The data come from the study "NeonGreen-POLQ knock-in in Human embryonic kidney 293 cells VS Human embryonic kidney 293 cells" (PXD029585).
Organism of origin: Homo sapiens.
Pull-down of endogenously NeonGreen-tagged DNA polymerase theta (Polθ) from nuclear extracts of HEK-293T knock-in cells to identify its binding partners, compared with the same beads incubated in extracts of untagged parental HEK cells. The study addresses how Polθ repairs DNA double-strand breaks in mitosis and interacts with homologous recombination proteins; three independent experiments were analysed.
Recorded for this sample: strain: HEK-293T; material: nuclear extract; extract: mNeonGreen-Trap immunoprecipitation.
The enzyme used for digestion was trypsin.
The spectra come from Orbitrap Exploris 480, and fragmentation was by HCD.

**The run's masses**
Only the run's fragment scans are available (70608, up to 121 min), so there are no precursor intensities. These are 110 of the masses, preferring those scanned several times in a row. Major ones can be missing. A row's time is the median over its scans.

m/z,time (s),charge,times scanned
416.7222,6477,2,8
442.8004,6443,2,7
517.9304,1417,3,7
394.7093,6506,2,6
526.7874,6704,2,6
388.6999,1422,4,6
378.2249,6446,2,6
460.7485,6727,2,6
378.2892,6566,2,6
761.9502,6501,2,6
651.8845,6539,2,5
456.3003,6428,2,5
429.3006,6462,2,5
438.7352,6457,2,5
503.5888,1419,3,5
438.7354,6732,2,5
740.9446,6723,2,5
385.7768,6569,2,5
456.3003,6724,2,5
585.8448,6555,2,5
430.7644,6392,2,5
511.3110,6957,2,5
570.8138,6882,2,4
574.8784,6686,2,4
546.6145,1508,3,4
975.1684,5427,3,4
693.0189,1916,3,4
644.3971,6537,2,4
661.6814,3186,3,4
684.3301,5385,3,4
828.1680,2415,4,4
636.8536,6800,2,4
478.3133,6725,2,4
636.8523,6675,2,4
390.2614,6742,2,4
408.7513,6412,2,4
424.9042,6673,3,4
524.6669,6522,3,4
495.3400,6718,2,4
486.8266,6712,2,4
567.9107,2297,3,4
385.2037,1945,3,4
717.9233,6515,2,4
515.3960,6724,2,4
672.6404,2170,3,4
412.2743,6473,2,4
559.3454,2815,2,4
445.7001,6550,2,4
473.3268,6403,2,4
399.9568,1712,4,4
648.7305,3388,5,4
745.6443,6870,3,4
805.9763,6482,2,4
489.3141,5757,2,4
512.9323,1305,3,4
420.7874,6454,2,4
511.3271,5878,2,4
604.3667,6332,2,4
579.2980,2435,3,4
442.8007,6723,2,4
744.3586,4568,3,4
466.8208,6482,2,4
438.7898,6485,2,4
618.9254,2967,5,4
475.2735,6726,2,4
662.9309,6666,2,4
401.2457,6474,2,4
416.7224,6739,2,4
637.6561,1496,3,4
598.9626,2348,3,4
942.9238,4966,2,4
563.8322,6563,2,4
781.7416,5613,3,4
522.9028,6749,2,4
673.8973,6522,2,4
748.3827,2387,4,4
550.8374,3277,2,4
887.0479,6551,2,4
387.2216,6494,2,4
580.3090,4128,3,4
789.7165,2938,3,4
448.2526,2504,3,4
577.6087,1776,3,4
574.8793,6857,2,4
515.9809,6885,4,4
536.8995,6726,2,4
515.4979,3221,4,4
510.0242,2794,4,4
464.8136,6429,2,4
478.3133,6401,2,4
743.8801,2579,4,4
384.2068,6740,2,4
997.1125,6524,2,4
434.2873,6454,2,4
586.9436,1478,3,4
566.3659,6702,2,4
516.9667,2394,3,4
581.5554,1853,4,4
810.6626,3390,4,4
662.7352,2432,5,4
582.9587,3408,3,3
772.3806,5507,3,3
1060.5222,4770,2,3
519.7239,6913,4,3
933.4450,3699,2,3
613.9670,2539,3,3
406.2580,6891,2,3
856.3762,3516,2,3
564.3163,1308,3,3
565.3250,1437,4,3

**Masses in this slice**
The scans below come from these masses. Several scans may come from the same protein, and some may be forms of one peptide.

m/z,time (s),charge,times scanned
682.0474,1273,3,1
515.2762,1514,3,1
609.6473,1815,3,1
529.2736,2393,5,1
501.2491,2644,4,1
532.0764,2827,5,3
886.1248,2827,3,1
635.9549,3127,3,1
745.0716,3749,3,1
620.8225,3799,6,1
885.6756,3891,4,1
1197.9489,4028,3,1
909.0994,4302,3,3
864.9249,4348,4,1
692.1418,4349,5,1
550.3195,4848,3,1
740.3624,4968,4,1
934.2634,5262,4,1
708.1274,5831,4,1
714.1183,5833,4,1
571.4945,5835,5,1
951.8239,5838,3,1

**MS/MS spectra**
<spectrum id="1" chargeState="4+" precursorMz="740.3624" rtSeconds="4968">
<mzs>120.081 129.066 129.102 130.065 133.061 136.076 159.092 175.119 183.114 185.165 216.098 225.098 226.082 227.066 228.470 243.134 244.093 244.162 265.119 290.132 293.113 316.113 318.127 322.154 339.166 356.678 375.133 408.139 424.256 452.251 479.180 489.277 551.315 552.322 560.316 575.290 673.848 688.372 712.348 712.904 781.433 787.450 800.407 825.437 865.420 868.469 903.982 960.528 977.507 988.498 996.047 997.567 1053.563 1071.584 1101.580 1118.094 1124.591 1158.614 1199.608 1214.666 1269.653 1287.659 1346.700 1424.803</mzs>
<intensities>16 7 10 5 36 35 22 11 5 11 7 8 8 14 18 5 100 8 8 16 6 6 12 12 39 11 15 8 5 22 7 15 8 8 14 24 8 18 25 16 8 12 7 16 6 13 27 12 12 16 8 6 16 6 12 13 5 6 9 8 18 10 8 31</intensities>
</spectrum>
Fragment assignments:
175.119,y1 +R
575.290,y6
712.348,y7 +H
356.678,y7++
825.437,y8 +L
988.498,y9 +Y
1101.580,y10 +L
1214.666,y11 +I
1424.803,y13 +PI
712.904,y13++
781.433,y14++ +H
868.469,y16++ +SS
903.982,y17++ +A
960.528,y18++ +L
996.047,y19++ +A
1053.563,y20++ +D
1199.608,y22++ +YE
244.093,b2 +DQ
375.133,b3 +M
226.082,b2-H2O
227.066,b2-NH3
216.098,a2
129.066,int AG
225.098,int SH
265.119,int YE-CO
290.132,int MW-CO
293.113,int YE
316.113,int EDA
318.127,int MW
322.154,int SHP
408.139,int YED
479.180,int YEDA
136.076,imm. Y
159.092,imm. W
Top hit: DQMWYEDALASSHPIILYLHGNAGTR
How sure: 0.99

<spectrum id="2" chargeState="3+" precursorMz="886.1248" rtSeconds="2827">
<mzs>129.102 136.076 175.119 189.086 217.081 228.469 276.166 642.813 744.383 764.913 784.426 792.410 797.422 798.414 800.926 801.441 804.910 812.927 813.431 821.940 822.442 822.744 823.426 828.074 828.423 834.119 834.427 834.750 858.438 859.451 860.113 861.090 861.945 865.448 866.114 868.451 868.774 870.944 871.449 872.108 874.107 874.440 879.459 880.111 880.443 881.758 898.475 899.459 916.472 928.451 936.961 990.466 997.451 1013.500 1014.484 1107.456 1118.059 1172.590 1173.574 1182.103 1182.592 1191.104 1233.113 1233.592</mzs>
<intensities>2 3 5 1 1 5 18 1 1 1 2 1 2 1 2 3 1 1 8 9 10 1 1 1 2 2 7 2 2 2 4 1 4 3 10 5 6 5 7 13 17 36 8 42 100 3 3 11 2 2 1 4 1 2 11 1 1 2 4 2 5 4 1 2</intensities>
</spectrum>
Fragment assignments:
175.119,y1 +R
276.166,y2 +T
990.466,y8
764.913,y12++
821.940,y13++ +N
879.459,y14++ +D
936.961,y15++ +D
784.426,b7
899.459,b8 +D
1014.484,b9 +D
642.813,b11++ +NR
1191.104,b20++
812.927,y13-H2O++
813.431,y13-NH3++
870.944,y14-NH3++
928.451,y15-NH3++
997.451,b9-NH3
1118.059,b19-NH3++
1182.103,b20-H2O++
1182.592,b20-NH3++
1233.113,b21-NH3++
880.111,prec-H2O+++
880.443,prec-NH3+++
189.086,int SE-CO
217.081,int SE
822.442,y13++ 13C
871.449,y14-NH3++ 13C
Top hit: LNGTLREDDNRILRPWQSSETR
How sure: 0.90

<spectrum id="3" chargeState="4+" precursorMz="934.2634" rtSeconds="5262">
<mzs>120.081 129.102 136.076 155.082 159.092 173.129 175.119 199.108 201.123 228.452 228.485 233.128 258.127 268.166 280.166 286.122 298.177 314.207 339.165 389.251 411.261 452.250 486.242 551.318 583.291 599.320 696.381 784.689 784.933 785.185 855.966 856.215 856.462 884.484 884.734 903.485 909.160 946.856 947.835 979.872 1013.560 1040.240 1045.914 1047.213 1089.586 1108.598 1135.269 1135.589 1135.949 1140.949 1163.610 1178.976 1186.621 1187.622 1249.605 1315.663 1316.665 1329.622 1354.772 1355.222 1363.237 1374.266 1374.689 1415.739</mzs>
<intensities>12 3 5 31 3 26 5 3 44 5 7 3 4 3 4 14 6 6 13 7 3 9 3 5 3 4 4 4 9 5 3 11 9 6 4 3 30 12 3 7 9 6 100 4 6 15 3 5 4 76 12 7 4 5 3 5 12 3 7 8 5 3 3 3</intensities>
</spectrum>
Fragment assignments:
175.119,y1 +R
389.251,y3 +LT
1363.237,y23++
909.160,y23+++
946.856,y24+++ +I
979.872,y25+++ +V
1013.560,y26+++ +T
1045.914,y27+++ +P
1089.586,y28+++ +M
1108.598,y29+++ +G
1140.949,y30+++ +P
855.966,y30++++
201.123,b2 +TV
314.207,b3 +I
411.261,b4 +P
599.320,b6 +GM
696.381,b7 +P
173.129,a2
155.082,int PG
199.108,int PT
268.166,int IPG
280.166,int PTV-H2O
286.122,int PGM
298.177,int PTV
583.291,int PGMPTV
136.076,imm. Y
856.215,y30++++ 13C
856.462,y30++++ 13C2
Top hit: TVIPGMPTVIPPGLTREQERAYIVQLQIEDLTR
How sure: 0.90

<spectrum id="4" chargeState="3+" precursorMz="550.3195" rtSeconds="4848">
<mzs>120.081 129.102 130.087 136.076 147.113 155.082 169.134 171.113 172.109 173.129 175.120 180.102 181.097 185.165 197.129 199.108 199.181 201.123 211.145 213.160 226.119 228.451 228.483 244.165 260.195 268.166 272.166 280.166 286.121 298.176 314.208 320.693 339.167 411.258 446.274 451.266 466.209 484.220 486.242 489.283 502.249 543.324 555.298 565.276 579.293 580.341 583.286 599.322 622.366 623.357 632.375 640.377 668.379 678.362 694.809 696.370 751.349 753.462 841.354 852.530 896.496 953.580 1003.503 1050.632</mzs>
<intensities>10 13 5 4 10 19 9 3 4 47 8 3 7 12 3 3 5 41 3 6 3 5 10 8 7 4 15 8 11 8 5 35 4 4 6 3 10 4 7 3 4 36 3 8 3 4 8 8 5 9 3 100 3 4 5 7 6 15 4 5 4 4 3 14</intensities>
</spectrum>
Against scan 3, the neutral mass is about 2085.09 Da lighter. Shared peaks include scan 3's b2, b3, b4, b6, b7 and y1. Moved by the same mass, divided by the ion's charge: scan 3's y23++ to 320.693 (y6++ here).
Fragment assignments:
175.120,y1 +R
446.274,y4 +GLT
543.324,y5 +P
272.166,y5++
640.377,y6 +P
320.693,y6++
753.462,y7 +I
852.530,y8 +V
953.580,y9 +T
1050.632,y10 +P
668.379,y13++ +PGM
201.123,b2 +TV
314.208,b3 +I
411.258,b4 +P
599.322,b6 +GM
696.370,b7 +P
896.496,b9 +TV
622.366,y6-H2O
623.357,y6-NH3
678.362,b7-H2O
173.129,a2
155.082,int PG
171.113,int GL
181.097,int PT-H2O
185.165,int VI-CO
199.108,int PT
211.145,int IP
213.160,int VI
268.166,int IPG
280.166,int PTV-H2O
286.121,int PGM
298.176,int PTV
484.220,int PGMPT
Top hit: TVIPGMPTVIPPGLTR
How sure: 0.99

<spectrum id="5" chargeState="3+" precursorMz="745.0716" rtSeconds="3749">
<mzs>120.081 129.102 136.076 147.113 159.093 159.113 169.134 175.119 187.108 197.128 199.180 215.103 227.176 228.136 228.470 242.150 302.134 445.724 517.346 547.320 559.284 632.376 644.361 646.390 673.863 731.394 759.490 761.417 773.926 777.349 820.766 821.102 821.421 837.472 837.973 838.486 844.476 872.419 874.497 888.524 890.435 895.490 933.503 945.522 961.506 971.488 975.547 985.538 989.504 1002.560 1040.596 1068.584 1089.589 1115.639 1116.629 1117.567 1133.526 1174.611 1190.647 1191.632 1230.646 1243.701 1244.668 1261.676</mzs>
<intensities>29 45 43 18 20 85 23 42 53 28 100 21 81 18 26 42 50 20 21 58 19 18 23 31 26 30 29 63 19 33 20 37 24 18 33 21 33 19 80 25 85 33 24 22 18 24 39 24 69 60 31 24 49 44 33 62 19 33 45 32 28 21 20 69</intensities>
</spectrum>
Fragment assignments:
147.113,y1 +K
517.346,y4 +LTR
632.376,y5 +D
761.417,y6 +E
874.497,y7 +I
1002.560,y8 +Q
1115.639,y9 +L
1243.701,y10 +Q
777.349,b6
890.435,b7 +I
445.724,b7++
989.504,b8 +V
1117.567,b9 +Q
559.284,b9++
1230.646,b10 +L
129.102,y1-H2O
985.538,y8-NH3
872.419,b7-H2O
971.488,b8-H2O
961.506,a8
136.076,imm. Y
Top hit: EQERAYIVQLQIEDLTRK via the M+1 peak
How sure: 0.99

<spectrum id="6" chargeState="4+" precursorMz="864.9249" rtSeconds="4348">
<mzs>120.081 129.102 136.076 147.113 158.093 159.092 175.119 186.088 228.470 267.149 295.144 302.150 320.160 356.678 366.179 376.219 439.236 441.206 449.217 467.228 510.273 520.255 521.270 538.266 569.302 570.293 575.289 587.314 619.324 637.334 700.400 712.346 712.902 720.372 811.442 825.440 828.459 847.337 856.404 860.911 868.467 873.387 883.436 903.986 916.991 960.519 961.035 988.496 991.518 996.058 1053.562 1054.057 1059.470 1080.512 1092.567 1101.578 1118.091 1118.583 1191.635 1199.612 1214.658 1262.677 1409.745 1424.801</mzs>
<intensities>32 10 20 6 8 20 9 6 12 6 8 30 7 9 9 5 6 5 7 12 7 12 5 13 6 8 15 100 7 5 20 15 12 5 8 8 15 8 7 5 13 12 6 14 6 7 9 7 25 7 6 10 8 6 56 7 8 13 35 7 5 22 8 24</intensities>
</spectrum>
Relative to scan 1, this peptide measures about 498.25 Da heavier. Shared peaks include that scan's y13, y13++, y16++, y17++, y18++, y19++, y20++ and y22++. Moved by the same mass: that scan's b3 to 873.387 (b8 here).
Fragment assignments:
175.119,y1 +R
575.289,y6
712.346,y7 +H
356.678,y7++
825.440,y8 +L
988.496,y9 +Y
1101.578,y10 +L
1214.658,y11 +I
1424.801,y13 +PI
712.902,y13++
868.467,y16++ +SSH
903.986,y17++ +A
960.519,y18++ +L
996.058,y19++ +A
1053.562,y20++ +D
1118.091,y21++ +E
1199.612,y22++ +Y
186.088,b2 +NA
873.387,b8
1059.470,b9 +W
158.093,a2
136.076,imm. Y
159.092,imm. W
1054.057,y20++ 13C
1118.583,y21++ 13C
Top hit: NAQGKDQMWYEDALASSHPIILYLHGNAGTR
How sure: 0.99
Further peaks fit a co-eluting peptide: ATFFAVTYQIPNTQK/2 at m/z 864.95, with y1 147.113, b3 320.160, y3 376.219, b4 467.228, b5 538.266, y5 587.314, b6 637.334, y6 700.400, y7 828.459, y8 991.518, y9 1092.567, y10 1191.635, y11 1262.677, y12 1409.745

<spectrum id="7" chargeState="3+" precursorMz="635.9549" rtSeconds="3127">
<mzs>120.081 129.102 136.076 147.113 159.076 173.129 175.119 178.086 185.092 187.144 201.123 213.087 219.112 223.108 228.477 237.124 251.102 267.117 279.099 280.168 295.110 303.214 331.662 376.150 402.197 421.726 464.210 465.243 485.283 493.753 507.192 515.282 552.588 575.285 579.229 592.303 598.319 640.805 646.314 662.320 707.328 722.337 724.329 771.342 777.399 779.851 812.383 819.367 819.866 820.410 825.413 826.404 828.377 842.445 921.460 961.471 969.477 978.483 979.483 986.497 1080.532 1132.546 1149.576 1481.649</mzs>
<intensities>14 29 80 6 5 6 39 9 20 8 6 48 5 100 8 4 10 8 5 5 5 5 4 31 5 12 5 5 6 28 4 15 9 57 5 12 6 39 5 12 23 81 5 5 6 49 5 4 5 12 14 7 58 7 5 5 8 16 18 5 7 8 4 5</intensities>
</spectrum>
Fragment assignments:
175.119,y1 +R
280.168,y4++ +LRD
842.445,y7 +PGE
421.726,y7++
465.243,y8++ +S
986.497,y9 +G
493.753,y9++
575.285,y10++ +Y
640.805,y11++ +M
722.337,y12++ +Y
779.851,y13++ +D
828.377,y14++ +P
552.588,y14+++
251.102,b2 +SY
825.413,y7-NH3
969.477,y9-NH3
1132.546,y10-NH3
771.342,y13-NH3++
819.367,y14-H2O++
819.866,y14-NH3++
223.108,a2
185.092,int SP
213.087,int PD
267.117,int YM-CO
279.099,int DY
295.110,int YM
376.150,int YPD
507.192,int PDYM
136.076,imm. Y
Top hit: SYPDYMYGSPGELRDR
How sure: 0.99
Further peaks fit a co-eluting peptide: KGTDIM[Oxidation]YTGTLDCWRK/3 at m/z 635.31, with y1 147.113, y2 303.214, b4 402.197, b5 515.282, y4 592.303, b6 662.320, y5 707.328, y6 820.410, y7 921.460, y8 978.483

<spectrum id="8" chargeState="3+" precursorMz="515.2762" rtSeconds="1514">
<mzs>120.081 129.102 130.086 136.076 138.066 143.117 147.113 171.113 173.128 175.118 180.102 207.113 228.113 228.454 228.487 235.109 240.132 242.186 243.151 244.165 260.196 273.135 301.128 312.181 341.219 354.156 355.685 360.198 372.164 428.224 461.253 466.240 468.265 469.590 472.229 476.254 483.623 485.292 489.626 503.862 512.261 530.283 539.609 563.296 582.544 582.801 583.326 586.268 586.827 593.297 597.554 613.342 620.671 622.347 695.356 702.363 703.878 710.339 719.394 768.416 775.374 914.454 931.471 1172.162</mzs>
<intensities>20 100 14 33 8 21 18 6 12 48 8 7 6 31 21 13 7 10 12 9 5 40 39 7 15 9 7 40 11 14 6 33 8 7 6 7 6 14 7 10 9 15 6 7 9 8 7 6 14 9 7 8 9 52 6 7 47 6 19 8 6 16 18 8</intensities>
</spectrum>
Fragment assignments:
175.118,y1 +R
485.292,y4 +PGR
243.151,y4++
719.394,y6 +AY
360.198,y6++
931.471,y8 +PD
466.240,y8++
530.283,y9++ +K
586.827,y10++ +L
622.347,y11++ +A
703.878,y12++ +Y
469.590,y12+++
301.128,b2 +HY
372.164,b3 +A
613.342,b5 +LK
468.265,y4-NH3
702.363,y6-NH3
914.454,y8-NH3
695.356,y12-NH3++
354.156,b3-H2O
273.135,a2
242.186,int LK
136.076,imm. Y
Top hit: HYALKPDAYPGRR
How sure: 0.99

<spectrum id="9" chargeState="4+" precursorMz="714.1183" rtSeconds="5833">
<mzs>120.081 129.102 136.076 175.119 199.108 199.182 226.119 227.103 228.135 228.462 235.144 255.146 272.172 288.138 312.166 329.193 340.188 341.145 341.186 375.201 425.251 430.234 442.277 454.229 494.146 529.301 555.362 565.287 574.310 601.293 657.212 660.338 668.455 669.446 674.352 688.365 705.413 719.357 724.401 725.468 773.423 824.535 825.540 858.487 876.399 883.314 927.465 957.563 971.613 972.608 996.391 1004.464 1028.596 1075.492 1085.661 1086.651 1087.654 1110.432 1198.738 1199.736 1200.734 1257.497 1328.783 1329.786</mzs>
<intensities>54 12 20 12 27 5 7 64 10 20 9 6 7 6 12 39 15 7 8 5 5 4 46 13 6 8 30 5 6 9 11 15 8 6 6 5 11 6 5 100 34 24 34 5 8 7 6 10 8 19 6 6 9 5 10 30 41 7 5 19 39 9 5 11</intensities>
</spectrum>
Fragment assignments:
175.119,y1 +R
272.172,y2 +P
329.193,y3 +G
442.277,y4 +I
555.362,y5 +L
725.468,y7 +GL
824.535,y8 +V
971.613,y9 +F
1198.738,y11 +IN
430.234,b4
529.301,b5 +V
660.338,b6 +M
773.423,b7 +I
255.146,y2-NH3
312.166,y3-NH3
425.251,y4-NH3
876.399,b15-NH3++
199.108,int PE-CO
226.119,int PQ
227.103,int PE
228.135,int IN
340.188,int PEI
341.145,int PQD
375.201,int INF
454.229,int IPQD
494.146,int PQDE[Cation:Al]
657.212,int PQDE[Cation:Al]Y
120.081,imm. F
136.076,imm. Y
Top hit: VSDKVMIPQDEYPEINFVGLLIGPR with an aluminium ion in place of three protons (+23.958 Da); the site is not settled
How sure: 0.90

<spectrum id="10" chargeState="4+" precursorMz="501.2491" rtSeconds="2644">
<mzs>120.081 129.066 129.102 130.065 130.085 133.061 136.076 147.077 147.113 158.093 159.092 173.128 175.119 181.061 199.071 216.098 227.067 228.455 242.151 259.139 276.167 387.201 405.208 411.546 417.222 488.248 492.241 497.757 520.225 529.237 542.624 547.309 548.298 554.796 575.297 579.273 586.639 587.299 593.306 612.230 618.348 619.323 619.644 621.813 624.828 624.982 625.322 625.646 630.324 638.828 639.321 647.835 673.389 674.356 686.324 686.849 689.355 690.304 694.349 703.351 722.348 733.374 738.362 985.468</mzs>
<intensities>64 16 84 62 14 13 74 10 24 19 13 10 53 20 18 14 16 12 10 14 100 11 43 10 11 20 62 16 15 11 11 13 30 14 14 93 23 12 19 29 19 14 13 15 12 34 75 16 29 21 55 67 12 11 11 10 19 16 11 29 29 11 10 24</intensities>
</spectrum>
Fragment assignments:
175.119,y1 +R
276.167,y2 +T
405.208,y3 +E
492.241,y4 +S
579.273,y5 +S
630.324,y10++
548.298,y13+++ +NRI
586.639,y14+++ +D
624.982,y15+++ +D
158.093,y1-NH3
259.139,y2-NH3
387.201,y3-H2O
690.304,y6-NH3
621.813,y10-NH3++
227.067,b2-H2O
497.757,b8-H2O++
639.321,b10-H2O++
703.351,b11-H2O++
216.098,int QS
159.092,imm. W
625.322,y15+++ 13C
Top hit: EDDNRILRPWQSSETR
How sure: 0.99

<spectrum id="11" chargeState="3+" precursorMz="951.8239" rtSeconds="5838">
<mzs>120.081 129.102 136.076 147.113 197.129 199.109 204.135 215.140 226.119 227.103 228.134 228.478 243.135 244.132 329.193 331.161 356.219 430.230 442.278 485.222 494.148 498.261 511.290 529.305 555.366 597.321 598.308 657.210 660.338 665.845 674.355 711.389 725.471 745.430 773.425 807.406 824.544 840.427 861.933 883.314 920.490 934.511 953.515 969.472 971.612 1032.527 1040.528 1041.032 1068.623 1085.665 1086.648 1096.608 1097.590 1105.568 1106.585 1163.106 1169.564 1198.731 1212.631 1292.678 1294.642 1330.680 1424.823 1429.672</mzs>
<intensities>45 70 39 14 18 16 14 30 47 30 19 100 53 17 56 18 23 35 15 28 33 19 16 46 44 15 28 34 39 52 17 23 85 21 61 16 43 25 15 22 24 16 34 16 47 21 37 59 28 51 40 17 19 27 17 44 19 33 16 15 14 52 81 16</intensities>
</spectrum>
Same neutral mass as scan 9, in a different charge state and at about the same time. A modification may sit on another residue here, which would move the fragments between the two sites. Shared peaks include that scan's b7, y3, y4, y5, y7, y8, y9 and y11.
Fragment assignments:
329.193,y3 +GPR
442.278,y4 +I
555.366,y5 +L
725.471,y7 +GL
824.544,y8 +V
971.612,y9 +F
1085.665,y10 +N
1198.731,y11 +I
1424.823,y13 +PE
1041.032,y18++
1163.106,y20++ +MI
1212.631,y21++ +V
430.230,b4
529.305,b5 +V
660.338,b6 +M
773.425,b7 +I
1068.623,y10-NH3
1032.527,y18-NH3++
511.290,b5-H2O
745.430,a7
199.109,int PE-CO
215.140,int EI-CO
226.119,int PQ
227.103,int PE
228.134,int IN
243.135,int EI
244.132,int DK
331.161,int SDK
494.148,int PQD[Cation:Al]E
657.210,int PQD[Cation:Al]EY
120.081,imm. F
136.076,imm. Y
Top hit: VSDKVMIPQDEYPEINFVGLLIGPR, carrying an aluminium ion in place of three protons (+23.958 Da) at an undetermined site
How sure: 0.90

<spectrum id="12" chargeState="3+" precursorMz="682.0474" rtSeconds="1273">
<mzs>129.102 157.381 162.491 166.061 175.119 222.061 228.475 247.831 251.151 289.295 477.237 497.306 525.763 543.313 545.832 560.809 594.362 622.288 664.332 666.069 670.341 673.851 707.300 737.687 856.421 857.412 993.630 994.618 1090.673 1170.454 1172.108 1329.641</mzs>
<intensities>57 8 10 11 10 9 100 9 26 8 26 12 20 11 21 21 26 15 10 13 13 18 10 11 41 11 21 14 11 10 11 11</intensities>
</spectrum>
Fragment assignments:
543.313,y5
497.306,y9++
1090.673,y10 +P
545.832,y10++
594.362,y11++ +P
856.421,b7
477.237,b8++ +P
525.763,b9++ +P
129.102,y1-H2O
Top hit: RESKPEEPPPPKKPALDK via the M+1 peak
How sure: 0.60

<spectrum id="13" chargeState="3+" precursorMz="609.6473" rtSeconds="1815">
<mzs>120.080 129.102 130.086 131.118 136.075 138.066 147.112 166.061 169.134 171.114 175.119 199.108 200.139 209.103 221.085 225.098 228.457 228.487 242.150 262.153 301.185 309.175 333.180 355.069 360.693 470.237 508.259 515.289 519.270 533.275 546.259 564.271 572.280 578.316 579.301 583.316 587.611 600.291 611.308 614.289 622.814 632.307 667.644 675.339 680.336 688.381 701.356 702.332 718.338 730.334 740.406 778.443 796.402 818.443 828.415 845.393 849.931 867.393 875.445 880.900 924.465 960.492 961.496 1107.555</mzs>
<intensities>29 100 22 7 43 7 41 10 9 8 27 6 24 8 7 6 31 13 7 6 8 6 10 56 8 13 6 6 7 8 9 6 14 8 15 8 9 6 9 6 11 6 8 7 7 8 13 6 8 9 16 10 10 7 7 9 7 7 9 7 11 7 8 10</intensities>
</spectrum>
Fragment assignments:
147.112,y1 +K
333.180,y3 +GE
470.237,y4 +H
583.316,y5 +L
360.693,y6++ +H
924.465,y8 +GF
740.406,b7
960.492,b9 +YG
1107.555,b10 +F
622.814,b11++ +H
129.102,y1-H2O
130.086,y1-NH3
564.271,y10-NH3++
614.289,b11-NH3++
120.080,imm. F
136.075,imm. Y
961.496,b9 13C
Top hit: LVRGEQGYGFHLHGEK
How sure: 0.99

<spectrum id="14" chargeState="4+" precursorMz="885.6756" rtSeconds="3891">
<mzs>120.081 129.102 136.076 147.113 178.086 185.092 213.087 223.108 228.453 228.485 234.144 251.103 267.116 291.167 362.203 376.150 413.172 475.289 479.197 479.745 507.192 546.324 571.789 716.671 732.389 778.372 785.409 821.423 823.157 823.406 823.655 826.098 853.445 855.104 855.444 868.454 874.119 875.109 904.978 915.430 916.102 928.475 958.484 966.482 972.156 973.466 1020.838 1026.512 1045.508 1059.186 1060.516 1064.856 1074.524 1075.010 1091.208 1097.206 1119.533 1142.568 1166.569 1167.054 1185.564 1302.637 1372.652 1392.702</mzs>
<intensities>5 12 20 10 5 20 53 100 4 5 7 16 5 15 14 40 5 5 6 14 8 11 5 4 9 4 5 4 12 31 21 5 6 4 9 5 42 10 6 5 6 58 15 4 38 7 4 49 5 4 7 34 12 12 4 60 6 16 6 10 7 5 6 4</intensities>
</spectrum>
Fragment assignments:
147.113,y1 +K
234.144,y2 +S
291.167,y3 +G
362.203,y4 +A
475.289,y5 +L
546.324,y6 +A
732.389,y8 +AD
958.484,y10 +PE
479.745,y10++
1045.508,y11 +S
1142.568,y12 +P
571.789,y12++
904.978,y18++
826.098,y24+++
855.104,y25+++ +S
874.119,y26+++ +G
928.475,y27+++ +Y
972.156,y28+++ +M
1026.512,y29+++ +Y
1064.856,y30+++ +D
1097.206,y31+++ +P
823.157,y31++++
251.103,b2 +SY
129.102,y1-H2O
223.108,a2
185.092,int SP
213.087,int PD
376.150,int YPD
507.192,int PDYM
136.076,imm. Y
823.406,y31++++ 13C
823.655,y31++++ 13C2
855.444,y25+++ 13C
Top hit: SYPDYMYGSPGELRDRAPQTLPSPEADALAGSK
How sure: 0.99

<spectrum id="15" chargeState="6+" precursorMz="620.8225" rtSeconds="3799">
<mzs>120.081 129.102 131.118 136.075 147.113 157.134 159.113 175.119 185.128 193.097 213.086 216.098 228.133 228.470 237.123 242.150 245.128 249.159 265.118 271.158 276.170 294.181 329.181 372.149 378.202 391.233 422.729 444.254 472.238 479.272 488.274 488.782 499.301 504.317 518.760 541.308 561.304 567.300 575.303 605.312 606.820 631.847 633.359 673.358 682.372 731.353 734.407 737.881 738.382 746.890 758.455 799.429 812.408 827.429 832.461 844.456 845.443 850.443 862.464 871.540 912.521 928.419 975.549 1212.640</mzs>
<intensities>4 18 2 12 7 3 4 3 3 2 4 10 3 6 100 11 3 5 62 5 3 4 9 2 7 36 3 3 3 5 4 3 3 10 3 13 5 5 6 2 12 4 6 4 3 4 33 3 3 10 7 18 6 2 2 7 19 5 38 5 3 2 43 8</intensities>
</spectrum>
Fragment assignments:
175.119,y1 +R
276.170,y2 +T
444.254,y4 +PA
541.308,y5 +P
271.158,y5++
832.461,y7 +YK
1212.640,y11
606.820,y11++
850.443,y15++
567.300,y15+++
605.312,y16+++ +N
518.760,b8++
575.303,b9++ +L
631.847,b10++ +I
682.372,b11++ +T
746.890,b12++ +E
812.408,b13++ +M
673.358,b11-H2O++
737.881,b12-H2O++
738.382,b12-NH3++
120.081,imm. F
136.075,imm. Y
Top hit: KLEEERHNLITEMVALNPDFKPPADYKPPATR
How sure: 0.90
Further peaks fit a co-eluting peptide: TYIQTELPFK/2 at m/z 620.33, with y1 147.113, b2 265.118, y2 294.181, b3 378.202, y3 391.233, y4 504.317, y5 633.359, y6 734.407, y7 862.464, y8 975.549

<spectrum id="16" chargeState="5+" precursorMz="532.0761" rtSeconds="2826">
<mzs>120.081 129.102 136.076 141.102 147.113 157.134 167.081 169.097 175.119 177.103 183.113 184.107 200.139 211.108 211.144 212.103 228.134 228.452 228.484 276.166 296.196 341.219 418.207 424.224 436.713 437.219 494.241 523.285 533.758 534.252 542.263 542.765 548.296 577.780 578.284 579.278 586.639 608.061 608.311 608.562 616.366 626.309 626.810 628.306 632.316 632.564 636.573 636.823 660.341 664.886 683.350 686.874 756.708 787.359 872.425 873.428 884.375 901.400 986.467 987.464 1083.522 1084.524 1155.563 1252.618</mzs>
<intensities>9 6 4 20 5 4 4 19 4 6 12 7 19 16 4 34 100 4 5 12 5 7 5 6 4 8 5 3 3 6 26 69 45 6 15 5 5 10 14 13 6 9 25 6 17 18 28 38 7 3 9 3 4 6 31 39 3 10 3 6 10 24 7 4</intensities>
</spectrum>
Relative to scan 10, this peptide measures about 654.38 Da heavier. Recurring here: that scan's y1, y2, y5, y13+++ and y14+++.
Fragment assignments:
175.119,y1 +R
276.166,y2 +T
579.278,y5 +SSE
686.874,y11++
548.296,y13+++ +NR
586.639,y14+++ +D
228.134,b2 +LN
211.108,b2-NH3
200.139,a2
Top hit: LNGTLREDDNRILRPWQSSETR
How sure: 0.90
Further peaks fit a co-eluting peptide: INLPAPNPDHVGGYK/3 at m/z 531.28, with y1 147.113, b3 341.219, y5 523.285, y8 872.425, y9 986.467, y10 1083.522

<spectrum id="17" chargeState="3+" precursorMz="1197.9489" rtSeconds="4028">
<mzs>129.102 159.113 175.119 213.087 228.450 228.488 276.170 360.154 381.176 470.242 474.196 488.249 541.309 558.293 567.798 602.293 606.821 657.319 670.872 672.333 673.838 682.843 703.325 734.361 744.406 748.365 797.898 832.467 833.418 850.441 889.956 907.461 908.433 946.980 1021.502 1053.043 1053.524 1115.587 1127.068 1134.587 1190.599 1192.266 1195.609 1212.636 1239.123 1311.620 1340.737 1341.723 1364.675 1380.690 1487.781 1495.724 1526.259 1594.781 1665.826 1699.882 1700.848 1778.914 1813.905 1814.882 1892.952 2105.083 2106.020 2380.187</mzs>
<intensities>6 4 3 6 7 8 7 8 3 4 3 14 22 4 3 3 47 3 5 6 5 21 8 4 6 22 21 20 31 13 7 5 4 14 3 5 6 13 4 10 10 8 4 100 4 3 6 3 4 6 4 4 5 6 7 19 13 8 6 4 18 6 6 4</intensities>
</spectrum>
Compared with scan 15, this peptide measures about 128.07 Da lighter. Recurring here: that scan's y1, y2, y5, y7, y11, y11++ and y15++. Shifted by that mass, divided by the ion's charge: scan 15's b12++ to 682.843 (b11++ here), b13++ to 748.365 (b12++ here).
Fragment assignments:
175.119,y1 +R
276.170,y2 +T
541.309,y5 +PPA
832.467,y7 +YK
1115.587,y10 +PAD
558.293,y10++
1212.636,y11 +P
606.821,y11++
1340.737,y12 +K
670.872,y12++
1487.781,y13 +F
744.406,y13++
1699.882,y15 +PD
850.441,y15++
1813.905,y16 +N
907.461,y16++
657.319,b5
908.433,b7 +HN
1021.502,b8 +L
1134.587,b9 +I
567.798,b9++
1364.675,b11 +TE
682.843,b11++
1495.724,b12 +M
748.365,b12++
1594.781,b13 +V
797.898,b13++
1665.826,b14 +A
833.418,b14++
1778.914,b15 +L
889.956,b15++
1892.952,b16 +N
946.980,b16++
2380.187,b20
1190.599,b20++
1239.123,b21++ +P
1380.690,b24++ +PAD
1526.259,b26++ +YK
1195.609,y11-NH3
673.838,b11-H2O++
1700.848,b30-NH3++
1192.266,prec-NH3+++
213.087,int PD
360.154,int PDF
381.176,int PPAD
474.196,int NPDF
488.249,int PDFK
672.333,int PPADYK
Top hit: LEEERHNLITEMVALNPDFKPPADYKPPATR
How sure: 0.99

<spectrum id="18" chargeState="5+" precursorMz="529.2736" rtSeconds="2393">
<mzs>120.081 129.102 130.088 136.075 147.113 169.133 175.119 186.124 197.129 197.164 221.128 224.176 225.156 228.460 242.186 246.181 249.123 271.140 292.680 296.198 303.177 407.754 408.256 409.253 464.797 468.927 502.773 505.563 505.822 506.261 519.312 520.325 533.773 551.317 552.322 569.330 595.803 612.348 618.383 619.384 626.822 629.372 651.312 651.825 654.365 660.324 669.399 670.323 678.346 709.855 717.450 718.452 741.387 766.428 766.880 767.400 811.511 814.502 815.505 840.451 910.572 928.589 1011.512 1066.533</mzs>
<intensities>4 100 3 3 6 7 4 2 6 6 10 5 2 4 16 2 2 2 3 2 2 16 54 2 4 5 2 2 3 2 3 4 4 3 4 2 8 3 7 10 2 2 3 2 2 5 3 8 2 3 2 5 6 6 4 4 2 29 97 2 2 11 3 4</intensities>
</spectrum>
Fragment assignments:
175.119,y1 +R
303.177,y2 +Q
629.372,y5 +QVV
766.428,y6 +H
502.773,y8++ +TH
595.803,y10++ +GE
660.324,y11++ +E
709.855,y12++ +V
766.880,y13++ +N
612.348,b6
741.387,b7 +E
840.451,b8 +V
1011.512,b10 +NG
506.261,b10++
Top hit: AGDRLVEVNGVNVEGETHHQVVQR
How sure: 0.90
Further peaks fit a co-eluting peptide: KLPVVSSVVK/2 at m/z 528.34, with y1 147.113, b2 242.186, y2 246.181, y5 519.312, y6 618.383, y7 717.450, y8 814.502

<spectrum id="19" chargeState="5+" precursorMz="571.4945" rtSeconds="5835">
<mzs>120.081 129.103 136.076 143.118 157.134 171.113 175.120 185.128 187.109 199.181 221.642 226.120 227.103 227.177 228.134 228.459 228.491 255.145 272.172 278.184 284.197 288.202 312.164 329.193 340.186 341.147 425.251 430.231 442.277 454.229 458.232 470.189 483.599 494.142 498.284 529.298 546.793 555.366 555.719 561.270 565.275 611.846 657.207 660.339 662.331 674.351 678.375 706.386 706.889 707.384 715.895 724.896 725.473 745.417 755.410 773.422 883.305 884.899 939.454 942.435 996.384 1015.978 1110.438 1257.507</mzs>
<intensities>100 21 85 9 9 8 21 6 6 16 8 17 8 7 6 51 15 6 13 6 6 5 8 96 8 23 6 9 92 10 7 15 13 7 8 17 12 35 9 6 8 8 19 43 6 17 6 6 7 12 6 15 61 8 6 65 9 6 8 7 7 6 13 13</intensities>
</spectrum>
The same neutral mass as scan 9, in a different charge state and at about the same time. A modification may sit on another residue here, which would move the fragments between the two sites. The peaks in common include scan 9's b6, b7, y1, y2, y3, y4, y5 and y7.
Fragment assignments:
175.120,y1 +R
272.172,y2 +P
329.193,y3 +G
442.277,y4 +I
221.642,y4++
555.366,y5 +L
278.184,y5++
725.473,y7 +GL
724.896,y13++
187.109,b2 +VS
430.231,b4 +DK
529.298,b5 +V
660.339,b6 +M
773.422,b7 +I
884.899,b15++
255.145,y2-NH3
312.164,y3-NH3
425.251,y4-NH3
715.895,y13-H2O++
755.410,b7-H2O
143.118,int GL-CO
171.113,int GL
199.181,int LL-CO
226.120,int PQ
227.177,int LL
228.134,int IN
284.197,int GLL
341.147,int PQD
454.229,int IPQD
470.189,int PQDE
120.081,imm. F
136.076,imm. Y
Top hit: VSDKVMIPQDEYPEINFVGLLIGPR with an aluminium ion in place of three protons (+23.958 Da) (unlocalised)
How sure: 0.90

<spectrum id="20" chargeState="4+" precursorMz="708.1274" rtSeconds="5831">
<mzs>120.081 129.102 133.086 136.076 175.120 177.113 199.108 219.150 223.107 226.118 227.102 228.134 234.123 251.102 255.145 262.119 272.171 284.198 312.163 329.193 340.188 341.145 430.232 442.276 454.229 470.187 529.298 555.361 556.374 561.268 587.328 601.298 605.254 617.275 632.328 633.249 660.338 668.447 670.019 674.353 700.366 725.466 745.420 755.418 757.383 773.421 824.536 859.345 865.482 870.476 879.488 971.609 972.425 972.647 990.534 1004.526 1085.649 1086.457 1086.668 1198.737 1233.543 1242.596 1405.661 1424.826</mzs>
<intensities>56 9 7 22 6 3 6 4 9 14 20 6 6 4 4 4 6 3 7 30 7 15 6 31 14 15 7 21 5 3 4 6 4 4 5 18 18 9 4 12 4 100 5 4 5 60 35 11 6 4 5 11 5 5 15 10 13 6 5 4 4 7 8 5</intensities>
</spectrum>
Against scan 19, this peptide measures about 23.96 Da lighter. Shared peaks include that scan's b6, b7, y1, y2, y3, y4, y5 and y7.
Fragment assignments:
175.120,y1 +R
272.171,y2 +P
329.193,y3 +G
442.276,y4 +I
555.361,y5 +L
668.447,y6 +L
725.466,y7 +G
824.536,y8 +V
971.609,y9 +F
1085.649,y10 +N
1198.737,y11 +I
1424.826,y13 +PE
430.232,b4
529.298,b5 +V
660.338,b6 +M
773.421,b7 +I
870.476,b8 +P
1242.596,b11 +QDE
1405.661,b12 +Y
255.145,y2-NH3
312.163,y3-NH3
755.418,b7-H2O
199.108,int PE-CO
226.118,int PQ
227.102,int PE
228.134,int IN
234.123,int NF-CO
262.119,int NF
284.198,int GLL
340.188,int PEI
341.145,int PQD
454.229,int IPQD
470.187,int PQDE
601.298,int PEINF
633.249,int PQDEY
700.366,int PEINFV
120.081,imm. F
136.076,imm. Y
Top hit: VSDKVMIPQDEYPEINFVGLLIGPR
How sure: 0.99

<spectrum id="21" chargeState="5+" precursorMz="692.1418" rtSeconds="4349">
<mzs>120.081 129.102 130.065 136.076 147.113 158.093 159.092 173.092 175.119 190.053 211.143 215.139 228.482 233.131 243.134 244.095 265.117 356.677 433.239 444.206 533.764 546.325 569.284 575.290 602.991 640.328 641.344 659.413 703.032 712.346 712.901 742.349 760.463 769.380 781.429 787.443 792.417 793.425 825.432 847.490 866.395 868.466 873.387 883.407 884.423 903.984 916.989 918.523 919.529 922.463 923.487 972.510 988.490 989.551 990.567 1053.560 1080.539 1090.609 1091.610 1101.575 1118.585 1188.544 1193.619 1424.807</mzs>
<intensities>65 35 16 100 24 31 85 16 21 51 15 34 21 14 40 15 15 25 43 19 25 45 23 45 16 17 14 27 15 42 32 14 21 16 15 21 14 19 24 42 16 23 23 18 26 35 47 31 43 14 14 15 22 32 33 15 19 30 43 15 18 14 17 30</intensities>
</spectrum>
Same neutral mass as scan 6, at another charge and at about the same time. Recurring here: scan 6's y8, y9, y10, y13, y13++, y16++, y17++ and y20++.
Fragment assignments:
175.119,y1 +R
575.290,y6
712.346,y7 +H
356.677,y7++
825.432,y8 +L
988.490,y9 +Y
1101.575,y10 +L
1424.807,y13 +PII
712.901,y13++
781.429,y14++ +H
868.466,y16++ +SS
903.984,y17++ +A
602.991,y17+++
1053.560,y20++ +DAL
742.349,b7
873.387,b8 +M
158.093,a2
136.076,imm. Y
159.092,imm. W
Top hit: NAQGKDQMWYEDALASSHPIILYLHGNAGTR
How sure: 0.90
Further peaks fit a co-eluting peptide: LENSPVENVTAASTLLSQAK/3 at m/z 691.37, with y1 147.113, b2 243.134, y4 433.239, b4 444.206, y5 546.325, b6 640.328, y8 847.490, y9 918.523, y11 1090.609

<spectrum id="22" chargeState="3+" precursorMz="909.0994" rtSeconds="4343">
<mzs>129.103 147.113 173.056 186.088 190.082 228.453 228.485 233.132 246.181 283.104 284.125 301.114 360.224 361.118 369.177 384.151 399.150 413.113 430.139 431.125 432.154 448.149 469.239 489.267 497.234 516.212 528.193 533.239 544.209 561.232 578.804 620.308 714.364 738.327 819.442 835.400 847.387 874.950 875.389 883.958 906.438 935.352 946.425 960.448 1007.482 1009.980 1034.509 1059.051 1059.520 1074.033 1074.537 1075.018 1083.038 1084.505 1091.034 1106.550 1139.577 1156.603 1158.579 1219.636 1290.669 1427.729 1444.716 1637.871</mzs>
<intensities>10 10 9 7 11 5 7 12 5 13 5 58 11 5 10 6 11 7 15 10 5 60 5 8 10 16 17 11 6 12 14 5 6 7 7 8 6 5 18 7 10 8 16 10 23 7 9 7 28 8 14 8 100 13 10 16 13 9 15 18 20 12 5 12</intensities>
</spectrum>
Fragment assignments:
147.113,y1 +K
246.181,y2 +V
360.224,y3 +N
489.267,y4 +E
620.308,y5 +M
835.400,y7 +NT
906.438,y8 +A
1007.482,y9 +T
1106.550,y10 +V
1219.636,y11 +L
1290.669,y12 +A
1427.729,y13 +H
714.364,y13++
1637.871,y15 +PL
819.442,y15++
883.958,y16++ +E
1034.509,y19++ +GED
1083.038,y20++ +P
1139.577,y21++ +L
173.056,b2 +DG
301.114,b3 +Q
448.149,b4 +M[Oxidation]
561.232,b5 +L
129.103,y1-H2O
874.950,y16-H2O++
1074.033,y20-H2O++
283.104,b3-H2O
384.151,b4-CH4SO
430.139,b4-H2O
431.125,b4-NH3
497.234,b5-CH4SO
544.209,b5-NH3
533.239,a5
186.088,int GQ
284.125,int PGE
399.150,int PGED
528.193,int PGEDE
1074.537,y20-H2O++ 13C
Top hit: DGQM[Oxidation]LPGEDEPLHALVTANTMENVK
How sure: 0.99

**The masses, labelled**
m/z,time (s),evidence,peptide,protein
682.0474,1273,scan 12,RESKPEEPPPPKKPALDK via the M+1 peak (uncertain),"MEN1, if the peptide is right"
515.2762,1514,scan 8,HYALKPDAYPGRR,HOXC9
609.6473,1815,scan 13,LVRGEQGYGFHLHGEK,NHERF2
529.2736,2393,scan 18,AGDRLVEVNGVNVEGETHHQVVQR,NHERF2
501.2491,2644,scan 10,EDDNRILRPWQSSETR,SF1
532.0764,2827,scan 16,LNGTLREDDNRILRPWQSSETR,SF1
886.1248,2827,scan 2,LNGTLREDDNRILRPWQSSETR,SF1
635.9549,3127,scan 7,SYPDYMYGSPGELRDR,HOXC9
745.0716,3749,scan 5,EQERAYIVQLQIEDLTRK via the M+1 peak,SF1
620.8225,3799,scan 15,KLEEERHNLITEMVALNPDFKPPADYKPPATR,SF1
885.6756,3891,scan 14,SYPDYMYGSPGELRDRAPQTLPSPEADALAGSK,HOXC9
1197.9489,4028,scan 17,LEEERHNLITEMVALNPDFKPPADYKPPATR,SF1
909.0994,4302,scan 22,DGQM[Oxidation]LPGEDEPLHALVTANTMENVK,SF1
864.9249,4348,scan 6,NAQGKDQMWYEDALASSHPIILYLHGNAGTR,ABHD12
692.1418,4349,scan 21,NAQGKDQMWYEDALASSHPIILYLHGNAGTR,ABHD12
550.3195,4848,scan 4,TVIPGMPTVIPPGLTR,SF1
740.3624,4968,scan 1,DQMWYEDALASSHPIILYLHGNAGTR,ABHD12
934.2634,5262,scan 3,TVIPGMPTVIPPGLTREQERAYIVQLQIEDLTR,SF1
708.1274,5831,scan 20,VSDKVMIPQDEYPEINFVGLLIGPR,SF1
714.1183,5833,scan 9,VSDKVMIPQDEYPEINFVGLLIGPR with an aluminium ion in place of three protons (+23.958 Da) (unlocalised),SF1
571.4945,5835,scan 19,"VSDKVMIPQDEYPEINFVGLLIGPR, carrying an aluminium ion in place of three protons (+23.958 Da) at an undetermined site",SF1
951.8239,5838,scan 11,VSDKVMIPQDEYPEINFVGLLIGPR with an aluminium ion in place of three protons (+23.958 Da); the site is not settled,SF1

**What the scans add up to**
- Scans 1, 6 and 21: 2 peptides of Lysophosphatidylserine lipase ABHD12 (ABHD12, Q8N2K0). These scans cover residues 151-181 of its 398 residues.
- Scans 2, 3, 4, 5, 9, 10, 11, 15, 16, 17, 19, 20 and 22: 9 peptides of Splicing factor 1 (SF1, Q15637). These scans cover residues 31-64, 104-160, 192-216 and 250-271 of its 639 residues.
- Scans 7, 8 and 14: 3 peptides of Homeobox protein Hox-C9 (HOXC9, P31274). These scans cover residues 115-127 and 137-169 of its 260 residues.
- Scans 13 and 18: 2 peptides of Na(+)/H(+) exchange regulatory cofactor NHE-RF2 (NHERF2, Q15599). These scans cover residues 14-29 and 52-75 of its 337 residues.